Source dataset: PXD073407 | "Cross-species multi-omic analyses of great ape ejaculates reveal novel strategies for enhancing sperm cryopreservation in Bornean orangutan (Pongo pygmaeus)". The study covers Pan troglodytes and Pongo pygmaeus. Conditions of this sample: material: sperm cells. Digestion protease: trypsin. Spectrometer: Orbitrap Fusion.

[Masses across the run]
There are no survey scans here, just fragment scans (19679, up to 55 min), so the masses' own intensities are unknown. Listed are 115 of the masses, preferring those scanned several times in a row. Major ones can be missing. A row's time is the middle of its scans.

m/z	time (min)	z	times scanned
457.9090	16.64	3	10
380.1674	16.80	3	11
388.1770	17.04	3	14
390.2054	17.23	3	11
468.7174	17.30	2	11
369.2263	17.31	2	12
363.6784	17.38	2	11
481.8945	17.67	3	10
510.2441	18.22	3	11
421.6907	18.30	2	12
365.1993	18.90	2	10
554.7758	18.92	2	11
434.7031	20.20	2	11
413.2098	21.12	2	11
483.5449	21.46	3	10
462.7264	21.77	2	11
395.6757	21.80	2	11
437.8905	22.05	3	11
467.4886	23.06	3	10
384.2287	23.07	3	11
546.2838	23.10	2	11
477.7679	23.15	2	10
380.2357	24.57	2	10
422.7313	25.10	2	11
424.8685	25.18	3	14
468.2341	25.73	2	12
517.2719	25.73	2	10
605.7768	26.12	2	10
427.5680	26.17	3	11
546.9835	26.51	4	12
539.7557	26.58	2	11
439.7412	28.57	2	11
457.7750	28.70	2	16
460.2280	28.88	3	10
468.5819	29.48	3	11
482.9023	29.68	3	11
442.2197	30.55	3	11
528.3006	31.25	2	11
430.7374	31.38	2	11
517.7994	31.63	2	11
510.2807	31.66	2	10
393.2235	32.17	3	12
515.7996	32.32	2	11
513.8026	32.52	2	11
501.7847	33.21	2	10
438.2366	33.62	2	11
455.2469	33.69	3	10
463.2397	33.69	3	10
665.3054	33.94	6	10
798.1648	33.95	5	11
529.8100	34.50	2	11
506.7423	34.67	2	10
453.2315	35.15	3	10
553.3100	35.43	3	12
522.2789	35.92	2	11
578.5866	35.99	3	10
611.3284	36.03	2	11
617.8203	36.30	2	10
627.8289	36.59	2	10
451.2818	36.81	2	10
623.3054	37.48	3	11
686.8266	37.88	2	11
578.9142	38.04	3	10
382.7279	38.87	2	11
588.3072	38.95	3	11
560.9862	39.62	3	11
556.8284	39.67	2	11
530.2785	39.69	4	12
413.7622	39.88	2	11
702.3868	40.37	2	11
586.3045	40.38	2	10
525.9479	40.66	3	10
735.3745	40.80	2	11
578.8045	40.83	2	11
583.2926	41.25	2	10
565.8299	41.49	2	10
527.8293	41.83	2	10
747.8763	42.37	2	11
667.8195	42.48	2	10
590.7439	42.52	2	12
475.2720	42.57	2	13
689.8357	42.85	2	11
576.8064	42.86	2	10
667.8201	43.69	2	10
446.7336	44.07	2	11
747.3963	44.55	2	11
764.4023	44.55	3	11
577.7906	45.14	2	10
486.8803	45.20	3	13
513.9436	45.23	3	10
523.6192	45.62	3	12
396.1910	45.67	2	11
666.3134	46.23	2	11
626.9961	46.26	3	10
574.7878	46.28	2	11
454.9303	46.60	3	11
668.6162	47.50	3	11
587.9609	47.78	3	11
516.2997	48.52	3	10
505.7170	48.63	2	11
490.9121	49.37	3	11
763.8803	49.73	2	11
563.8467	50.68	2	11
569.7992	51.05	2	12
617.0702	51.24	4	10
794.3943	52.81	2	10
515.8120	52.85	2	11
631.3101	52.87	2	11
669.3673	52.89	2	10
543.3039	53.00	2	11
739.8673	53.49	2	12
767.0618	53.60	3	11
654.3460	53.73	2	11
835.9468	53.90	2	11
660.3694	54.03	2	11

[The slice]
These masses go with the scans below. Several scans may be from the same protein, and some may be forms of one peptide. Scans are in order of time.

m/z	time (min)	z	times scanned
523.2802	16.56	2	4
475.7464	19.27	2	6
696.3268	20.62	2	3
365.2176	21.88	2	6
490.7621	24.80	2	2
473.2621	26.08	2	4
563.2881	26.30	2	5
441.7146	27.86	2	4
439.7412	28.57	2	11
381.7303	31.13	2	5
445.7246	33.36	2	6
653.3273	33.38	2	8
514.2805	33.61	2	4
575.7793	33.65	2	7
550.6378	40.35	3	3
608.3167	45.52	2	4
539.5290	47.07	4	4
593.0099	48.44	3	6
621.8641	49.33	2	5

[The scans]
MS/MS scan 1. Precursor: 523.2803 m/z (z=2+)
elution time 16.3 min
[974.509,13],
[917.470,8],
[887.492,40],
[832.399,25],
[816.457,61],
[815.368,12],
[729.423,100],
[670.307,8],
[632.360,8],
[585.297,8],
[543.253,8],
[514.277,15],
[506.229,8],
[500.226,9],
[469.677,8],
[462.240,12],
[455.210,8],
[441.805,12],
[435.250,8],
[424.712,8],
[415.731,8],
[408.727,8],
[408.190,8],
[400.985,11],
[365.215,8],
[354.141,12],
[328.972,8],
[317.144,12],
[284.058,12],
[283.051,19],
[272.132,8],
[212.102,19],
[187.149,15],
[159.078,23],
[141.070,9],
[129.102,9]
Assigned peaks: 632.360 y5, 729.423 y6, 365.215 y6^2, 816.457 y7, 408.727 y7^2, 887.492 y8, 974.509 y9, 159.078 b2, 317.144 b4, 543.253 b6, 129.102 y1-18, 435.250 y8-18^2, 141.070 b2-18, 212.102 b3-18, 514.277 precursor-18^2
Suggested sequence: ASASPEDIKK
Match confidence: very high
From: DNAJB8 isoform 1 (DNAJB8, A0A6D2WPZ5, Pan troglodytes)

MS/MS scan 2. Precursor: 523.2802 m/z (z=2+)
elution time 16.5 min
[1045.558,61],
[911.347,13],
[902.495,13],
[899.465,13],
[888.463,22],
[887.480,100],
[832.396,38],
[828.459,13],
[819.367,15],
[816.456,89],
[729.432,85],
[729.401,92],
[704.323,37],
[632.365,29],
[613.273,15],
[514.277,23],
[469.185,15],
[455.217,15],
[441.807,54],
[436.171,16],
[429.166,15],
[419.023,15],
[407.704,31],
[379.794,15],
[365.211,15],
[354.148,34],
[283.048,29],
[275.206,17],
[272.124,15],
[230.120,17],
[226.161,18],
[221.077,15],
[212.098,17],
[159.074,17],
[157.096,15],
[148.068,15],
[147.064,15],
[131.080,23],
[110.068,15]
Same precursor as scan 1 and at about the same time. Shared peaks include that scan's b2, y5, y6^2, y7 and y8.
Assigned peaks: 275.206 y2, 632.365 y5, 729.401 y6, 365.211 y6^2, 816.456 y7, 887.480 y8, 159.074 b2, 131.080 a2, 514.277 precursor-18^2
Suggested sequence: ASASPEDIKK
Match confidence: very high
From: DNAJB8 isoform 1 (DNAJB8, A0A6D2WPZ5, Pan troglodytes)

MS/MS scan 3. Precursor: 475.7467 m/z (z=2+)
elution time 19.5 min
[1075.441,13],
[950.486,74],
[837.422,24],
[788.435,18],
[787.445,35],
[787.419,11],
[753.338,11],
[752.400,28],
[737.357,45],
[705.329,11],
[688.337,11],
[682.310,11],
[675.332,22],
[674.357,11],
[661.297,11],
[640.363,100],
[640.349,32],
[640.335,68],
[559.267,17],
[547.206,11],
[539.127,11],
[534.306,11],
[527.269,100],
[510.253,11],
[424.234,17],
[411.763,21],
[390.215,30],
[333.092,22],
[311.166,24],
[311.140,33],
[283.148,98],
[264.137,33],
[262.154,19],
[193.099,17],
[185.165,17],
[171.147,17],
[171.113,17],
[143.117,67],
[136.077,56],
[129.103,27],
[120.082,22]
Assigned peaks: 262.154 y2, 390.215 y3, 527.269 y4, 264.137 y4^2, 640.349 y5, 787.419 y6, 311.140 b2, 283.148 a2, 950.486 precursor, 120.082 imm F, 136.077 imm Y
Suggested sequence: YFLHQSR
Match confidence: very high
From: Ferritin (CK820_G0028286, A0A2J8LK42, Pan troglodytes)

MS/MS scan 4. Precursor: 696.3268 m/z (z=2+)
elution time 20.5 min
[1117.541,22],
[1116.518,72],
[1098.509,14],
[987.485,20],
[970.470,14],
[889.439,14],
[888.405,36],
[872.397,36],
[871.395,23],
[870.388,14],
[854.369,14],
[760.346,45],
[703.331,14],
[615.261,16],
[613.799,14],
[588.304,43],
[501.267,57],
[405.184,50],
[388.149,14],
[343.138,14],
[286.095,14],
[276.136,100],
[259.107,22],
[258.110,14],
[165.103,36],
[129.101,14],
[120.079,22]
Assigned peaks: 501.267 y4, 588.304 y5, 703.331 y6, 760.346 y7, 888.405 y8, 987.485 y9, 1116.518 y10, 276.136 b2, 405.184 b3, 870.388 y8-18, 871.395 y8-17, 970.470 y9-17, 1098.509 y10-18, 613.799 y11-18^2, 259.107 b2-17, 388.149 b3-17, 258.110 QE internal, 120.079 imm F
Suggested sequence: FQEVQGDSPQEK
Match confidence: very high
From: Transcription factor A, mitochondrial (tfam, Q4H0P8, Pongo pygmaeus)

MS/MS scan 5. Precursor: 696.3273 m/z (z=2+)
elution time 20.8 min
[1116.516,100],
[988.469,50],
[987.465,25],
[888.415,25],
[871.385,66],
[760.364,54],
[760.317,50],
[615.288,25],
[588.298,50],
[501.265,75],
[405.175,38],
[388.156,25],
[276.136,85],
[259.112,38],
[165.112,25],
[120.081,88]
Same precursor as scan 4 and at about the same time. The peaks in common include scan 4's b2, b3, y4, y5, y8 and y9.
Assigned peaks: 501.265 y4, 588.298 y5, 888.415 y8, 987.465 y9, 276.136 b2, 405.175 b3, 1116.516 b10, 871.385 y8-17, 259.112 b2-17, 388.156 b3-17, 615.288 b5-17, 120.081 imm F
Suggested sequence: FQEVQGDSPQEK
Match confidence: very high
From: Transcription factor A, mitochondrial (tfam, Q4H0P8, Pongo pygmaeus)

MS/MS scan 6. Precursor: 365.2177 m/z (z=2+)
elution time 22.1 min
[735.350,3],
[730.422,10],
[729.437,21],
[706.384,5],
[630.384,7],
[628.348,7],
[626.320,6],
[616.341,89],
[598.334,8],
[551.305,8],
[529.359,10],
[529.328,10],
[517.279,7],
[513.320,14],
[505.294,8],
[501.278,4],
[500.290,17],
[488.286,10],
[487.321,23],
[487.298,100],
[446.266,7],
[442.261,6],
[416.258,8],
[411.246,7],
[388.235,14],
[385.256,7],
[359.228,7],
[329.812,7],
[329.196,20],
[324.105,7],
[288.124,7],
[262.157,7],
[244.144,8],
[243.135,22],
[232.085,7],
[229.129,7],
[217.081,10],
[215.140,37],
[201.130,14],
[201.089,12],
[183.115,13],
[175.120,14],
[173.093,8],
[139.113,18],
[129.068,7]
Assigned peaks: -
Suggested sequence: no reliable match

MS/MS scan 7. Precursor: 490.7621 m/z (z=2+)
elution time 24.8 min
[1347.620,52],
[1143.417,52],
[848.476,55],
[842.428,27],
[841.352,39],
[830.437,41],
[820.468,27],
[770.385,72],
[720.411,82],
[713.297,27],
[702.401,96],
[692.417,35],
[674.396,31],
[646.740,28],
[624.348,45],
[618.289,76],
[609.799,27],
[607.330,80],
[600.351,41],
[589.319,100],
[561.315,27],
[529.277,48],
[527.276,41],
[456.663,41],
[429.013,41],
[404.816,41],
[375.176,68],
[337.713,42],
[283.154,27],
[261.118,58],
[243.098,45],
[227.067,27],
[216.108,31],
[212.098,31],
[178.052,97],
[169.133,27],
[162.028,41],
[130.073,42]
Assigned peaks: 261.118 y2, 624.348 y5, 607.330 b5, 720.411 b6, 848.476 b7, 589.319 b5-18, 702.401 b6-18, 830.437 b7-18, 692.417 a6
Suggested sequence: EQVHLIQN
Match confidence: high
From: IZUMO4 isoform 4 (IZUMO4, A0A6D2W966, Pan troglodytes)

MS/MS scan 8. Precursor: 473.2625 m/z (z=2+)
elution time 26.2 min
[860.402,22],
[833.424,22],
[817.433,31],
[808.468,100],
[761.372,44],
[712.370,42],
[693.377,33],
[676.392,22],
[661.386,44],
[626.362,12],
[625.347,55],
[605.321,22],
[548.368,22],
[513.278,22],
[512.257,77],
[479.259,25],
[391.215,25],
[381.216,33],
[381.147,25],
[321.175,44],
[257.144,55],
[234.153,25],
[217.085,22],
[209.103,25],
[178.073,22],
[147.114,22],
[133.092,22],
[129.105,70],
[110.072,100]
Assigned peaks: 147.114 y1, 321.175 y3, 661.386 y6, 808.468 y7, 512.257 b4, 625.347 b5, 712.370 b6, 257.144 a2, 110.072 imm H
Suggested sequence: HFNLLSSK
Match confidence: very high
From: Protein HTATIP2 (HTATIP2, A2T7G9, Pongo pygmaeus)

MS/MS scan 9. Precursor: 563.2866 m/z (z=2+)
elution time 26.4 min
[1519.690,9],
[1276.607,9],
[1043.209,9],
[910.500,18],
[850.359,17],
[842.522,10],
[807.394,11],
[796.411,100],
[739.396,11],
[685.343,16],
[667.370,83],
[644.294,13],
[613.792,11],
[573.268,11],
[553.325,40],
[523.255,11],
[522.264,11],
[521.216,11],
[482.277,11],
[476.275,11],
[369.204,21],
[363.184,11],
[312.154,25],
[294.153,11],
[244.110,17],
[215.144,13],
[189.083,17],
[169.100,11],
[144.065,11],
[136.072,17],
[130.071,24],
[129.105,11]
Assigned peaks: 553.325 y4, 667.370 y5, 796.411 y6, 312.154 b3-18
Suggested sequence: LSEENQHLR
Match confidence: low
From: a variant or close relative of Vesicle-associated membrane protein-associated protein A (VAPA, A0A2I3S128, Pan troglodytes), if the peptide is right

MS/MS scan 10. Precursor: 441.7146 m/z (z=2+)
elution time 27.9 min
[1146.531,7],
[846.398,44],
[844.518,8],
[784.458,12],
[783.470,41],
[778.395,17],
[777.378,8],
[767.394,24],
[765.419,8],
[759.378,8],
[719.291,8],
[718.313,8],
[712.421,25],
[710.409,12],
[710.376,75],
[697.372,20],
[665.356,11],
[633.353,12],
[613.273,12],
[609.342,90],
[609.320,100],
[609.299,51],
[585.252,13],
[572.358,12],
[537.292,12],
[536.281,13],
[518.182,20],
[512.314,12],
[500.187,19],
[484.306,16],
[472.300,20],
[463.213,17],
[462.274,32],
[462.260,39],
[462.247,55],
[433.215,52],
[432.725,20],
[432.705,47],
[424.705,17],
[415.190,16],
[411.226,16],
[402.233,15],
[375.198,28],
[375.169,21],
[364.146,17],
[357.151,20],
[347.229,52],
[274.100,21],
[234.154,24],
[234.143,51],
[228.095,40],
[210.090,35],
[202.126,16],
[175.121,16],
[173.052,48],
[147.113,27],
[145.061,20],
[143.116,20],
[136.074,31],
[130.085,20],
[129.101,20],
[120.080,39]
Assigned peaks: 147.113 y1, 234.143 y2, 347.229 y3, 462.260 y4, 609.320 y5, 710.376 y6, 767.394 y7, 173.052 b2, 274.100 b3, 129.101 y1-18, 130.085 y1-17, 375.198 y7-18^2, 518.182 b5-18, 718.313 b7-18, 145.061 a2, 432.705 precursor-18^2, 120.080 imm F
Suggested sequence: DGTFDISK
Match confidence: very high
From: Phosphatidylglycerophosphatase and protein-tyrosine phosphatase 1 (PTPMT1, A0A6D2XHK3, Pan troglodytes)

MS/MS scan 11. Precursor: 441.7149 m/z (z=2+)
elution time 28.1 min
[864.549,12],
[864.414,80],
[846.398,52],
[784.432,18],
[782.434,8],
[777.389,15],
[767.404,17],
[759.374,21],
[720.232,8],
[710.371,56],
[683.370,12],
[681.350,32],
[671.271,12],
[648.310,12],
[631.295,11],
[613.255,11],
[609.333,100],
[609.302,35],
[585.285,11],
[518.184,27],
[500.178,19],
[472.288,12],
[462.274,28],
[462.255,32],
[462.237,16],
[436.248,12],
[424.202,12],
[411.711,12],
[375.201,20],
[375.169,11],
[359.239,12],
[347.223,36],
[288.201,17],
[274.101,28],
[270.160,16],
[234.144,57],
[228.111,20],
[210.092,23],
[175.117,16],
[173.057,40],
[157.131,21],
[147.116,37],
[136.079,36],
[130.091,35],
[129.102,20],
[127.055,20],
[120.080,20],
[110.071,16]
The same precursor as scan 10 and at about the same time. Shared peaks include that scan's b3, y1, y2, y3, y4, y5, y6 and y7.
Assigned peaks: 147.116 y1, 234.144 y2, 347.223 y3, 462.255 y4, 609.333 y5, 710.371 y6, 767.404 y7, 173.057 b2, 274.101 b3, 129.102 y1-18, 375.201 y7-18^2, 518.184 b5-18, 120.080 imm F
Suggested sequence: DGTFDISK
Match confidence: very high
From: Phosphatidylglycerophosphatase and protein-tyrosine phosphatase 1 (PTPMT1, A0A6D2XHK3, Pan troglodytes)

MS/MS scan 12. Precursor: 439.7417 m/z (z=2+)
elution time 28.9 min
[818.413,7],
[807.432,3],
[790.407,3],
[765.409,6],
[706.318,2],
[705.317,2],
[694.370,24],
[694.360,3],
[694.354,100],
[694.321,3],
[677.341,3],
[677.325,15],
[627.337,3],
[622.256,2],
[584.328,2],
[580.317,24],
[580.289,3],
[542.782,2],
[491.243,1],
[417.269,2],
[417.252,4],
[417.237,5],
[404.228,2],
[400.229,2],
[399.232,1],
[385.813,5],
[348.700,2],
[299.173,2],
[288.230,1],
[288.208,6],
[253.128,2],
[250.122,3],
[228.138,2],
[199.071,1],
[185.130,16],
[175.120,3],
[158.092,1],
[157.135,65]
Assigned peaks: 175.120 y1, 288.208 y2, 417.252 y3, 580.317 y4, 694.354 y5, 807.432 y6, 404.228 y6^2, 185.130 b2, 299.173 b3, 158.092 y1-17, 399.232 y3-18, 400.229 y3-17, 677.325 y5-17, 790.407 y6-17, 157.135 a2, 228.138 LN internal
Suggested sequence: ALNYEIR
Match confidence: very high
From: Pentraxin family member (APCS, A0A6D2XZ22, Pan troglodytes)

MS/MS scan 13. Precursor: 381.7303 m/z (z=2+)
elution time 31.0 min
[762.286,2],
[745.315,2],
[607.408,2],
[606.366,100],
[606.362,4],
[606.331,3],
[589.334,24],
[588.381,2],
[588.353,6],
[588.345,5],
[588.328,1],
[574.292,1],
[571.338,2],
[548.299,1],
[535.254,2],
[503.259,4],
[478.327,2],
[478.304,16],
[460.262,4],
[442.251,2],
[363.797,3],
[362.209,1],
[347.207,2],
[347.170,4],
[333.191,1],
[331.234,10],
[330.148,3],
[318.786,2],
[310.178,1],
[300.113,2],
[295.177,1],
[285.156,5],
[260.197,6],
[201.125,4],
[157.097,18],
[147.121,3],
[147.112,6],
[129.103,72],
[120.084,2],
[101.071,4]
Assigned peaks: 147.112 y1, 260.197 y2, 331.234 y3, 478.304 y4, 606.362 y5, 157.097 b2, 285.156 b3, 503.259 b5, 589.334 y5-17, 129.103 a2, 347.170 QFA internal, 101.071 imm Q
Suggested sequence: GVQFALK
Match confidence: very high
From: Phosphatidylglycerophosphatase and protein-tyrosine phosphatase 1 (PTPMT1, A0A6D2XHK3, Pan troglodytes)

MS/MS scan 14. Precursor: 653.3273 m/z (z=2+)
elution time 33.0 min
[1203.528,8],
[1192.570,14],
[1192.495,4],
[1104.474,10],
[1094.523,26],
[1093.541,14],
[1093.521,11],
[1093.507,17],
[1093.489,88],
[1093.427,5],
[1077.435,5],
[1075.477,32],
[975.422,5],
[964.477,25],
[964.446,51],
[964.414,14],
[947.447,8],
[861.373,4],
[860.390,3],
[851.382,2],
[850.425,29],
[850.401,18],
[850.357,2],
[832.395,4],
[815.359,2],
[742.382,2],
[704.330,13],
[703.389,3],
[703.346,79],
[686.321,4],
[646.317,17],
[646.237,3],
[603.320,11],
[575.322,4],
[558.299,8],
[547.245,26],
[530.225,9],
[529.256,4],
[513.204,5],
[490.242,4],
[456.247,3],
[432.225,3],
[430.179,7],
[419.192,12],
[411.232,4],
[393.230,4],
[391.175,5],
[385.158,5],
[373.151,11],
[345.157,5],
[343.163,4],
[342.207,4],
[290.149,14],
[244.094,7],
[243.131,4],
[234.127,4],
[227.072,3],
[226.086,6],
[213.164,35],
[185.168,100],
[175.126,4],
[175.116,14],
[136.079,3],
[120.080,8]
Assigned peaks: 175.116 y1, 290.149 y2, 419.192 y3, 547.245 y4, 646.317 y5, 703.346 y6, 850.401 y7, 964.446 y8, 1093.489 y9, 1192.570 y10, 213.164 b2, 342.207 b3, 456.247 b4, 603.320 b5, 530.225 y4-17, 686.321 y6-17, 343.163 y6-18^2, 832.395 y7-18, 1075.477 y9-18, 742.382 b7-17, 185.168 a2, 575.322 a5, 226.086 EN-18 internal, 244.094 EN internal, 432.225 FGVQ internal, 120.080 imm F
Suggested sequence: LVENFGVQEDR
Match confidence: very high
From: Transmembrane protein 210 (TMEM210, A0A2I3S3Z2, Pan troglodytes)

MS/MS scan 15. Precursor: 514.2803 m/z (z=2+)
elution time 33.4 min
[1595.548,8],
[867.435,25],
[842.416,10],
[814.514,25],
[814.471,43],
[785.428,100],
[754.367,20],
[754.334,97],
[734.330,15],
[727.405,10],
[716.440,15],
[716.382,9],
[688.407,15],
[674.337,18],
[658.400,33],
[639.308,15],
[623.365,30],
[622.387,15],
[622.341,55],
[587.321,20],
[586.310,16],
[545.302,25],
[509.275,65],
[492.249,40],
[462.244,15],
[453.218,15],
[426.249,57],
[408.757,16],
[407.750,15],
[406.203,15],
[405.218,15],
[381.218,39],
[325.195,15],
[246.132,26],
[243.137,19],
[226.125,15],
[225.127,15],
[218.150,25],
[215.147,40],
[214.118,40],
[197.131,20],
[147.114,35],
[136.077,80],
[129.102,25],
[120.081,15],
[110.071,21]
Assigned peaks: 147.114 y1, 218.150 y2, 381.218 y3, 509.275 y4, 785.428 y6, 243.137 b2, 406.203 b3, 129.102 y1-18, 492.249 y4-17, 225.127 b2-18, 405.218 YIQ internal, 136.077 imm Y
Suggested sequence: ELYIQYAK
Match confidence: very high
From: Transcription factor A, mitochondrial (tfam, Q4H0P8, Pongo pygmaeus)

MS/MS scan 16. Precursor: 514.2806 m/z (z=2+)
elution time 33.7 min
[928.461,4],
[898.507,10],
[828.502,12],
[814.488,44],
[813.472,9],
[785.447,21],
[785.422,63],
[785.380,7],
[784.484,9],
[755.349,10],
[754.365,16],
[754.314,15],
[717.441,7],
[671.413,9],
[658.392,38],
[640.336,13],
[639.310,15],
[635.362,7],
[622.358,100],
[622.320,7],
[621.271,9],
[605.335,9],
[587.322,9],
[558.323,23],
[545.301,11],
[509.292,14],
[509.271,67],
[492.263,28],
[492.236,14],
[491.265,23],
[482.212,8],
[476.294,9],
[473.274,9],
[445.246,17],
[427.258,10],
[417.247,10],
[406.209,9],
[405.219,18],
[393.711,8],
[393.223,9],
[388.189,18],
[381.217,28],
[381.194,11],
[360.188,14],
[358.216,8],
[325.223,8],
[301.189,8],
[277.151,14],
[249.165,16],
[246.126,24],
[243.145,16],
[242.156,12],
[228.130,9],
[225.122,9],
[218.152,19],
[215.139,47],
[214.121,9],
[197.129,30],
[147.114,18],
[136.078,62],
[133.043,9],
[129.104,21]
Same precursor as scan 15 and at about the same time. Shared peaks include scan 15's y1, y2, y3, y4 and y6.
Assigned peaks: 147.114 y1, 218.152 y2, 381.217 y3, 509.271 y4, 622.358 y5, 785.422 y6, 898.507 y7, 129.104 y1-18, 491.265 y4-18, 605.335 y5-17, 225.122 b2-18, 388.189 b3-18, 215.139 a2, 136.078 imm Y
Suggested sequence: ELYIQYAK
Match confidence: very high
From: Transcription factor A, mitochondrial (tfam, Q4H0P8, Pongo pygmaeus)

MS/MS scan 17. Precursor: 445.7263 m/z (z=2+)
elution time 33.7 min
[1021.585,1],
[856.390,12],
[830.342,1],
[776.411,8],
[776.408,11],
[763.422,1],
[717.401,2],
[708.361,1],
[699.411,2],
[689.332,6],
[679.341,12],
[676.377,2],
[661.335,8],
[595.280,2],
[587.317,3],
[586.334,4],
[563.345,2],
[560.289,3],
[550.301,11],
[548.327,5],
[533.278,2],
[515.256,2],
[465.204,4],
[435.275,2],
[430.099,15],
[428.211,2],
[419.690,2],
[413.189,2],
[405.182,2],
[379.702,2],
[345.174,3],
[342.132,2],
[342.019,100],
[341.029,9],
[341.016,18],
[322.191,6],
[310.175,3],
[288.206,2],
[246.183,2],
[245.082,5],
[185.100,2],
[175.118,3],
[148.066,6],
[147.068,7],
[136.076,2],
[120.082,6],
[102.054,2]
Assigned peaks: 175.118 y1, 322.191 y2, 435.275 y3, 550.301 y4, 679.341 y5, 776.408 y6, 533.278 y4-17, 661.335 y5-18, 379.702 y6-18^2, 342.132 PED internal, 102.054 imm E, 120.082 imm F
Suggested sequence: NPEDIFR
Match confidence: high
From: DNAJB8 isoform 1 (DNAJB8, A0A6D2WPZ5, Pan troglodytes)

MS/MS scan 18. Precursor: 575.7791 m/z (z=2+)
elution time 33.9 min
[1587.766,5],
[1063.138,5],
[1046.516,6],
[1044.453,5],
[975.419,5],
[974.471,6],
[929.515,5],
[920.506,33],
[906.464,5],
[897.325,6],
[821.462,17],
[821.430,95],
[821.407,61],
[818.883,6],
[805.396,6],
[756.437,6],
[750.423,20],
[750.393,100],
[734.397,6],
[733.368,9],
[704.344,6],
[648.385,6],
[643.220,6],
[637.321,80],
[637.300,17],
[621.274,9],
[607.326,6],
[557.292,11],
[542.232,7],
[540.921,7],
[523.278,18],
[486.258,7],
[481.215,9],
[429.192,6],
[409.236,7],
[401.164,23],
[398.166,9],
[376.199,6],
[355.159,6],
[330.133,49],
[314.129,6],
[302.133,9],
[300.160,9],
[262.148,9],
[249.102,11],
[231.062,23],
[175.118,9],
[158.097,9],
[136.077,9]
Assigned peaks: 175.118 y1, 262.148 y2, 637.300 y5, 750.393 y6, 821.430 y7, 920.506 y8, 231.062 b2, 330.133 b3, 401.164 b4, 733.368 y6-17, 302.133 a3
Suggested sequence: DDVALNNFSR
Match confidence: very high
From: Ferritin (CK820_G0028286, A0A2J8LK42, Pan troglodytes)

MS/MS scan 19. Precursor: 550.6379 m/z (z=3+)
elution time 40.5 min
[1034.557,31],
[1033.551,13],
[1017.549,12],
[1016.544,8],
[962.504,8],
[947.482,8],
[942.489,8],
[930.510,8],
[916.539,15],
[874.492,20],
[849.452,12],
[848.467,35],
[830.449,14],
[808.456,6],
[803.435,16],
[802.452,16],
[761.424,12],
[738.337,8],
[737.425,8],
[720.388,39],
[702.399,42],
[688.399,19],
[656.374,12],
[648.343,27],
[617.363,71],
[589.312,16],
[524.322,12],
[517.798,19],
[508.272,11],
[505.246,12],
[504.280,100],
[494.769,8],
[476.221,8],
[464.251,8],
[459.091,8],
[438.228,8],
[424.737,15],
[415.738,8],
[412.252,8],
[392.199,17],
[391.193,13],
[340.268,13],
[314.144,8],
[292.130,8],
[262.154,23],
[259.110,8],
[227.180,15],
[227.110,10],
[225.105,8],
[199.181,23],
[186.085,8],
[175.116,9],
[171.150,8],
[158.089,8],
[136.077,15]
Assigned peaks: 175.116 y1, 262.154 y2, 391.193 y3, 504.280 y4, 617.363 y5, 688.399 y6, 802.452 y7, 930.510 y8, 848.467 b7, 424.737 b7^2, 962.504 b8, 1033.551 b9, 476.221 b4-18, 589.312 b5-18, 702.399 b6-18, 830.449 b7-18, 508.272 b9-18^2
Suggested sequence: EQVHLIQNAIIESR
Match confidence: very high
From: IZUMO4 isoform 4 (IZUMO4, A0A6D2W966, Pan troglodytes)

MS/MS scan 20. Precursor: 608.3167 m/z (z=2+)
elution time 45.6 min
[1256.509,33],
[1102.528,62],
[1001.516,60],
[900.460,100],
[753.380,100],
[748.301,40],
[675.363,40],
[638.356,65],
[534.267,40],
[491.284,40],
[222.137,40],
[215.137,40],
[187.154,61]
Assigned peaks: 491.284 y5, 638.356 y6, 753.380 y7, 900.460 y8, 1102.528 y10, 215.137 b2
Suggested sequence: ITTFDFSGVTK
Match confidence: very high
From: Leucine-rich repeat-containing protein 51 (LRTOMT, K7BN53, Pan troglodytes)

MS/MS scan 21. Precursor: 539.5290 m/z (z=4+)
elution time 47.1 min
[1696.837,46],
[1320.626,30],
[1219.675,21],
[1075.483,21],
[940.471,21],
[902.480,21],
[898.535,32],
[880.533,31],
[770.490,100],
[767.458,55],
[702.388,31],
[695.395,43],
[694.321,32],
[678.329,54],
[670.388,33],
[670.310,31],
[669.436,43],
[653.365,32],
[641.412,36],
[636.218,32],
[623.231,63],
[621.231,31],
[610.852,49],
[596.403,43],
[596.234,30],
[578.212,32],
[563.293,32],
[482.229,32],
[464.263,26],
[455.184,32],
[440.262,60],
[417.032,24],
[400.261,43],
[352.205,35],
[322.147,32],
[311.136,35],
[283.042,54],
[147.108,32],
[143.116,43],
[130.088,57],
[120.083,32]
Assigned peaks: -
Suggested sequence: no reliable match

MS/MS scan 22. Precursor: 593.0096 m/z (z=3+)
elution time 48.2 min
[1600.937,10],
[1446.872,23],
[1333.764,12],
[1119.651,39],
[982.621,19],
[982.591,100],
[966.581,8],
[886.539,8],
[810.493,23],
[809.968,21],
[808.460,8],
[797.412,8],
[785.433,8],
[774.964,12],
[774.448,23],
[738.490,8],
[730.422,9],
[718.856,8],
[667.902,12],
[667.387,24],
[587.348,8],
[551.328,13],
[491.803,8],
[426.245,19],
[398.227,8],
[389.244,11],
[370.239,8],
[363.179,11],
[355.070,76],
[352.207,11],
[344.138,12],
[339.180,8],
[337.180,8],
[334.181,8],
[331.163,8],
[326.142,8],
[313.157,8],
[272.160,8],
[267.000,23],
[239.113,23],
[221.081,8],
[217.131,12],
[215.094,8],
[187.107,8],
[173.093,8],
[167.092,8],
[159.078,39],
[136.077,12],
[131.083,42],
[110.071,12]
Assigned peaks: 389.244 y3, 982.591 y8, 491.803 y8^2, 1119.651 y9, 1333.764 y11, 667.387 y11^2, 1446.872 y12, 774.448 y13^2, 809.968 y14^2, 159.078 b2, 331.163 b4, 398.227 b8^2, 551.328 y9-18^2, 1600.937 y14-18, 313.157 b4-18, 426.245 b5-18, 131.083 a2, 587.348 precursor-17^3, 173.093 AT internal, 239.113 TH internal, 110.071 imm H
Suggested sequence: SAATLITHPFHVITLR
Match confidence: high
From: Mitochondrial carrier homolog 2 (MTCH2, K7CMR9, Pan troglodytes)

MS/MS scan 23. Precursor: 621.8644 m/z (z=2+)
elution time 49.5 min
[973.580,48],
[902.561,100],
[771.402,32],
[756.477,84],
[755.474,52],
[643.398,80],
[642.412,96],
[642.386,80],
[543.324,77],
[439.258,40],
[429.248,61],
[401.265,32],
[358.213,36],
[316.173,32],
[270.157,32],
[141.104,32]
Assigned peaks: 543.324 y5, 642.386 y6, 755.474 y7, 973.580 y9, 429.248 PAFL internal
Suggested sequence: ATPAFLVSPALR
Match confidence: high
From: IZUMO4 isoform 4 (IZUMO4, A0A6D2W966, Pan troglodytes)

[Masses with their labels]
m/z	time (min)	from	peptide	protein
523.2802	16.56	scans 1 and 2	ASASPEDIKK	DNAJB8
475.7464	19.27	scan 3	YFLHQSR	Ferritin (A0A2J8LK42)
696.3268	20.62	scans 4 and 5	FQEVQGDSPQEK	tfam
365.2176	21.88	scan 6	unassigned	-
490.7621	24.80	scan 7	EQVHLIQN	IZUMO4
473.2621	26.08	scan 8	HFNLLSSK	HTATIP2
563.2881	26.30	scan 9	LSEENQHLR (only a guess)	a variant or close relative of VAPA, if the peptide is right
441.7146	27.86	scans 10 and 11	DGTFDISK	PTPMT1
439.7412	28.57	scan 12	ALNYEIR	APCS
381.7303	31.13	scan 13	GVQFALK	PTPMT1
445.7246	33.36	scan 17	NPEDIFR	DNAJB8
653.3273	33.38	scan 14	LVENFGVQEDR	TMEM210
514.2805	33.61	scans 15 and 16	ELYIQYAK	tfam
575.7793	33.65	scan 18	DDVALNNFSR	Ferritin (A0A2J8LK42)
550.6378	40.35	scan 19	EQVHLIQNAIIESR	IZUMO4
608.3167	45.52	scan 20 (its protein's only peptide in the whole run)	ITTFDFSGVTK	LRTOMT (rests on one peptide)
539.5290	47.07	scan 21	unassigned	-
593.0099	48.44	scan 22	SAATLITHPFHVITLR	MTCH2
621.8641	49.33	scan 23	ATPAFLVSPALR	IZUMO4

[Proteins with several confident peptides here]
- Scans 1, 2 and 17: 2 peptides of DNAJB8 isoform 1 (DNAJB8, A0A6D2WPZ5, Pan troglodytes). These scans cover residues 12-21 and 95-101 of its 232 residues.
- Scans 3 and 18: 2 peptides of Ferritin (CK820_G0028286, A0A2J8LK42, Pan troglodytes). These scans cover residues 104-120 of its 242 residues.
- Scans 4, 5, 15 and 16: 2 peptides of Transcription factor A, mitochondrial (tfam, Q4H0P8, Pongo pygmaeus). These scans cover residues 108-119 and 136-143 of its 160 residues.
- Scans 7, 19 and 23: 3 peptides of IZUMO4 isoform 4 (IZUMO4, A0A6D2W966, Pan troglodytes). These scans cover residues 112-125 and 199-210 of its 232 residues.
- Scans 10, 11 and 13: 2 peptides of Phosphatidylglycerophosphatase and protein-tyrosine phosphatase 1 (PTPMT1, A0A6D2XHK3, Pan troglodytes). These scans cover residues 114-120 and 193-200 of its 201 residues.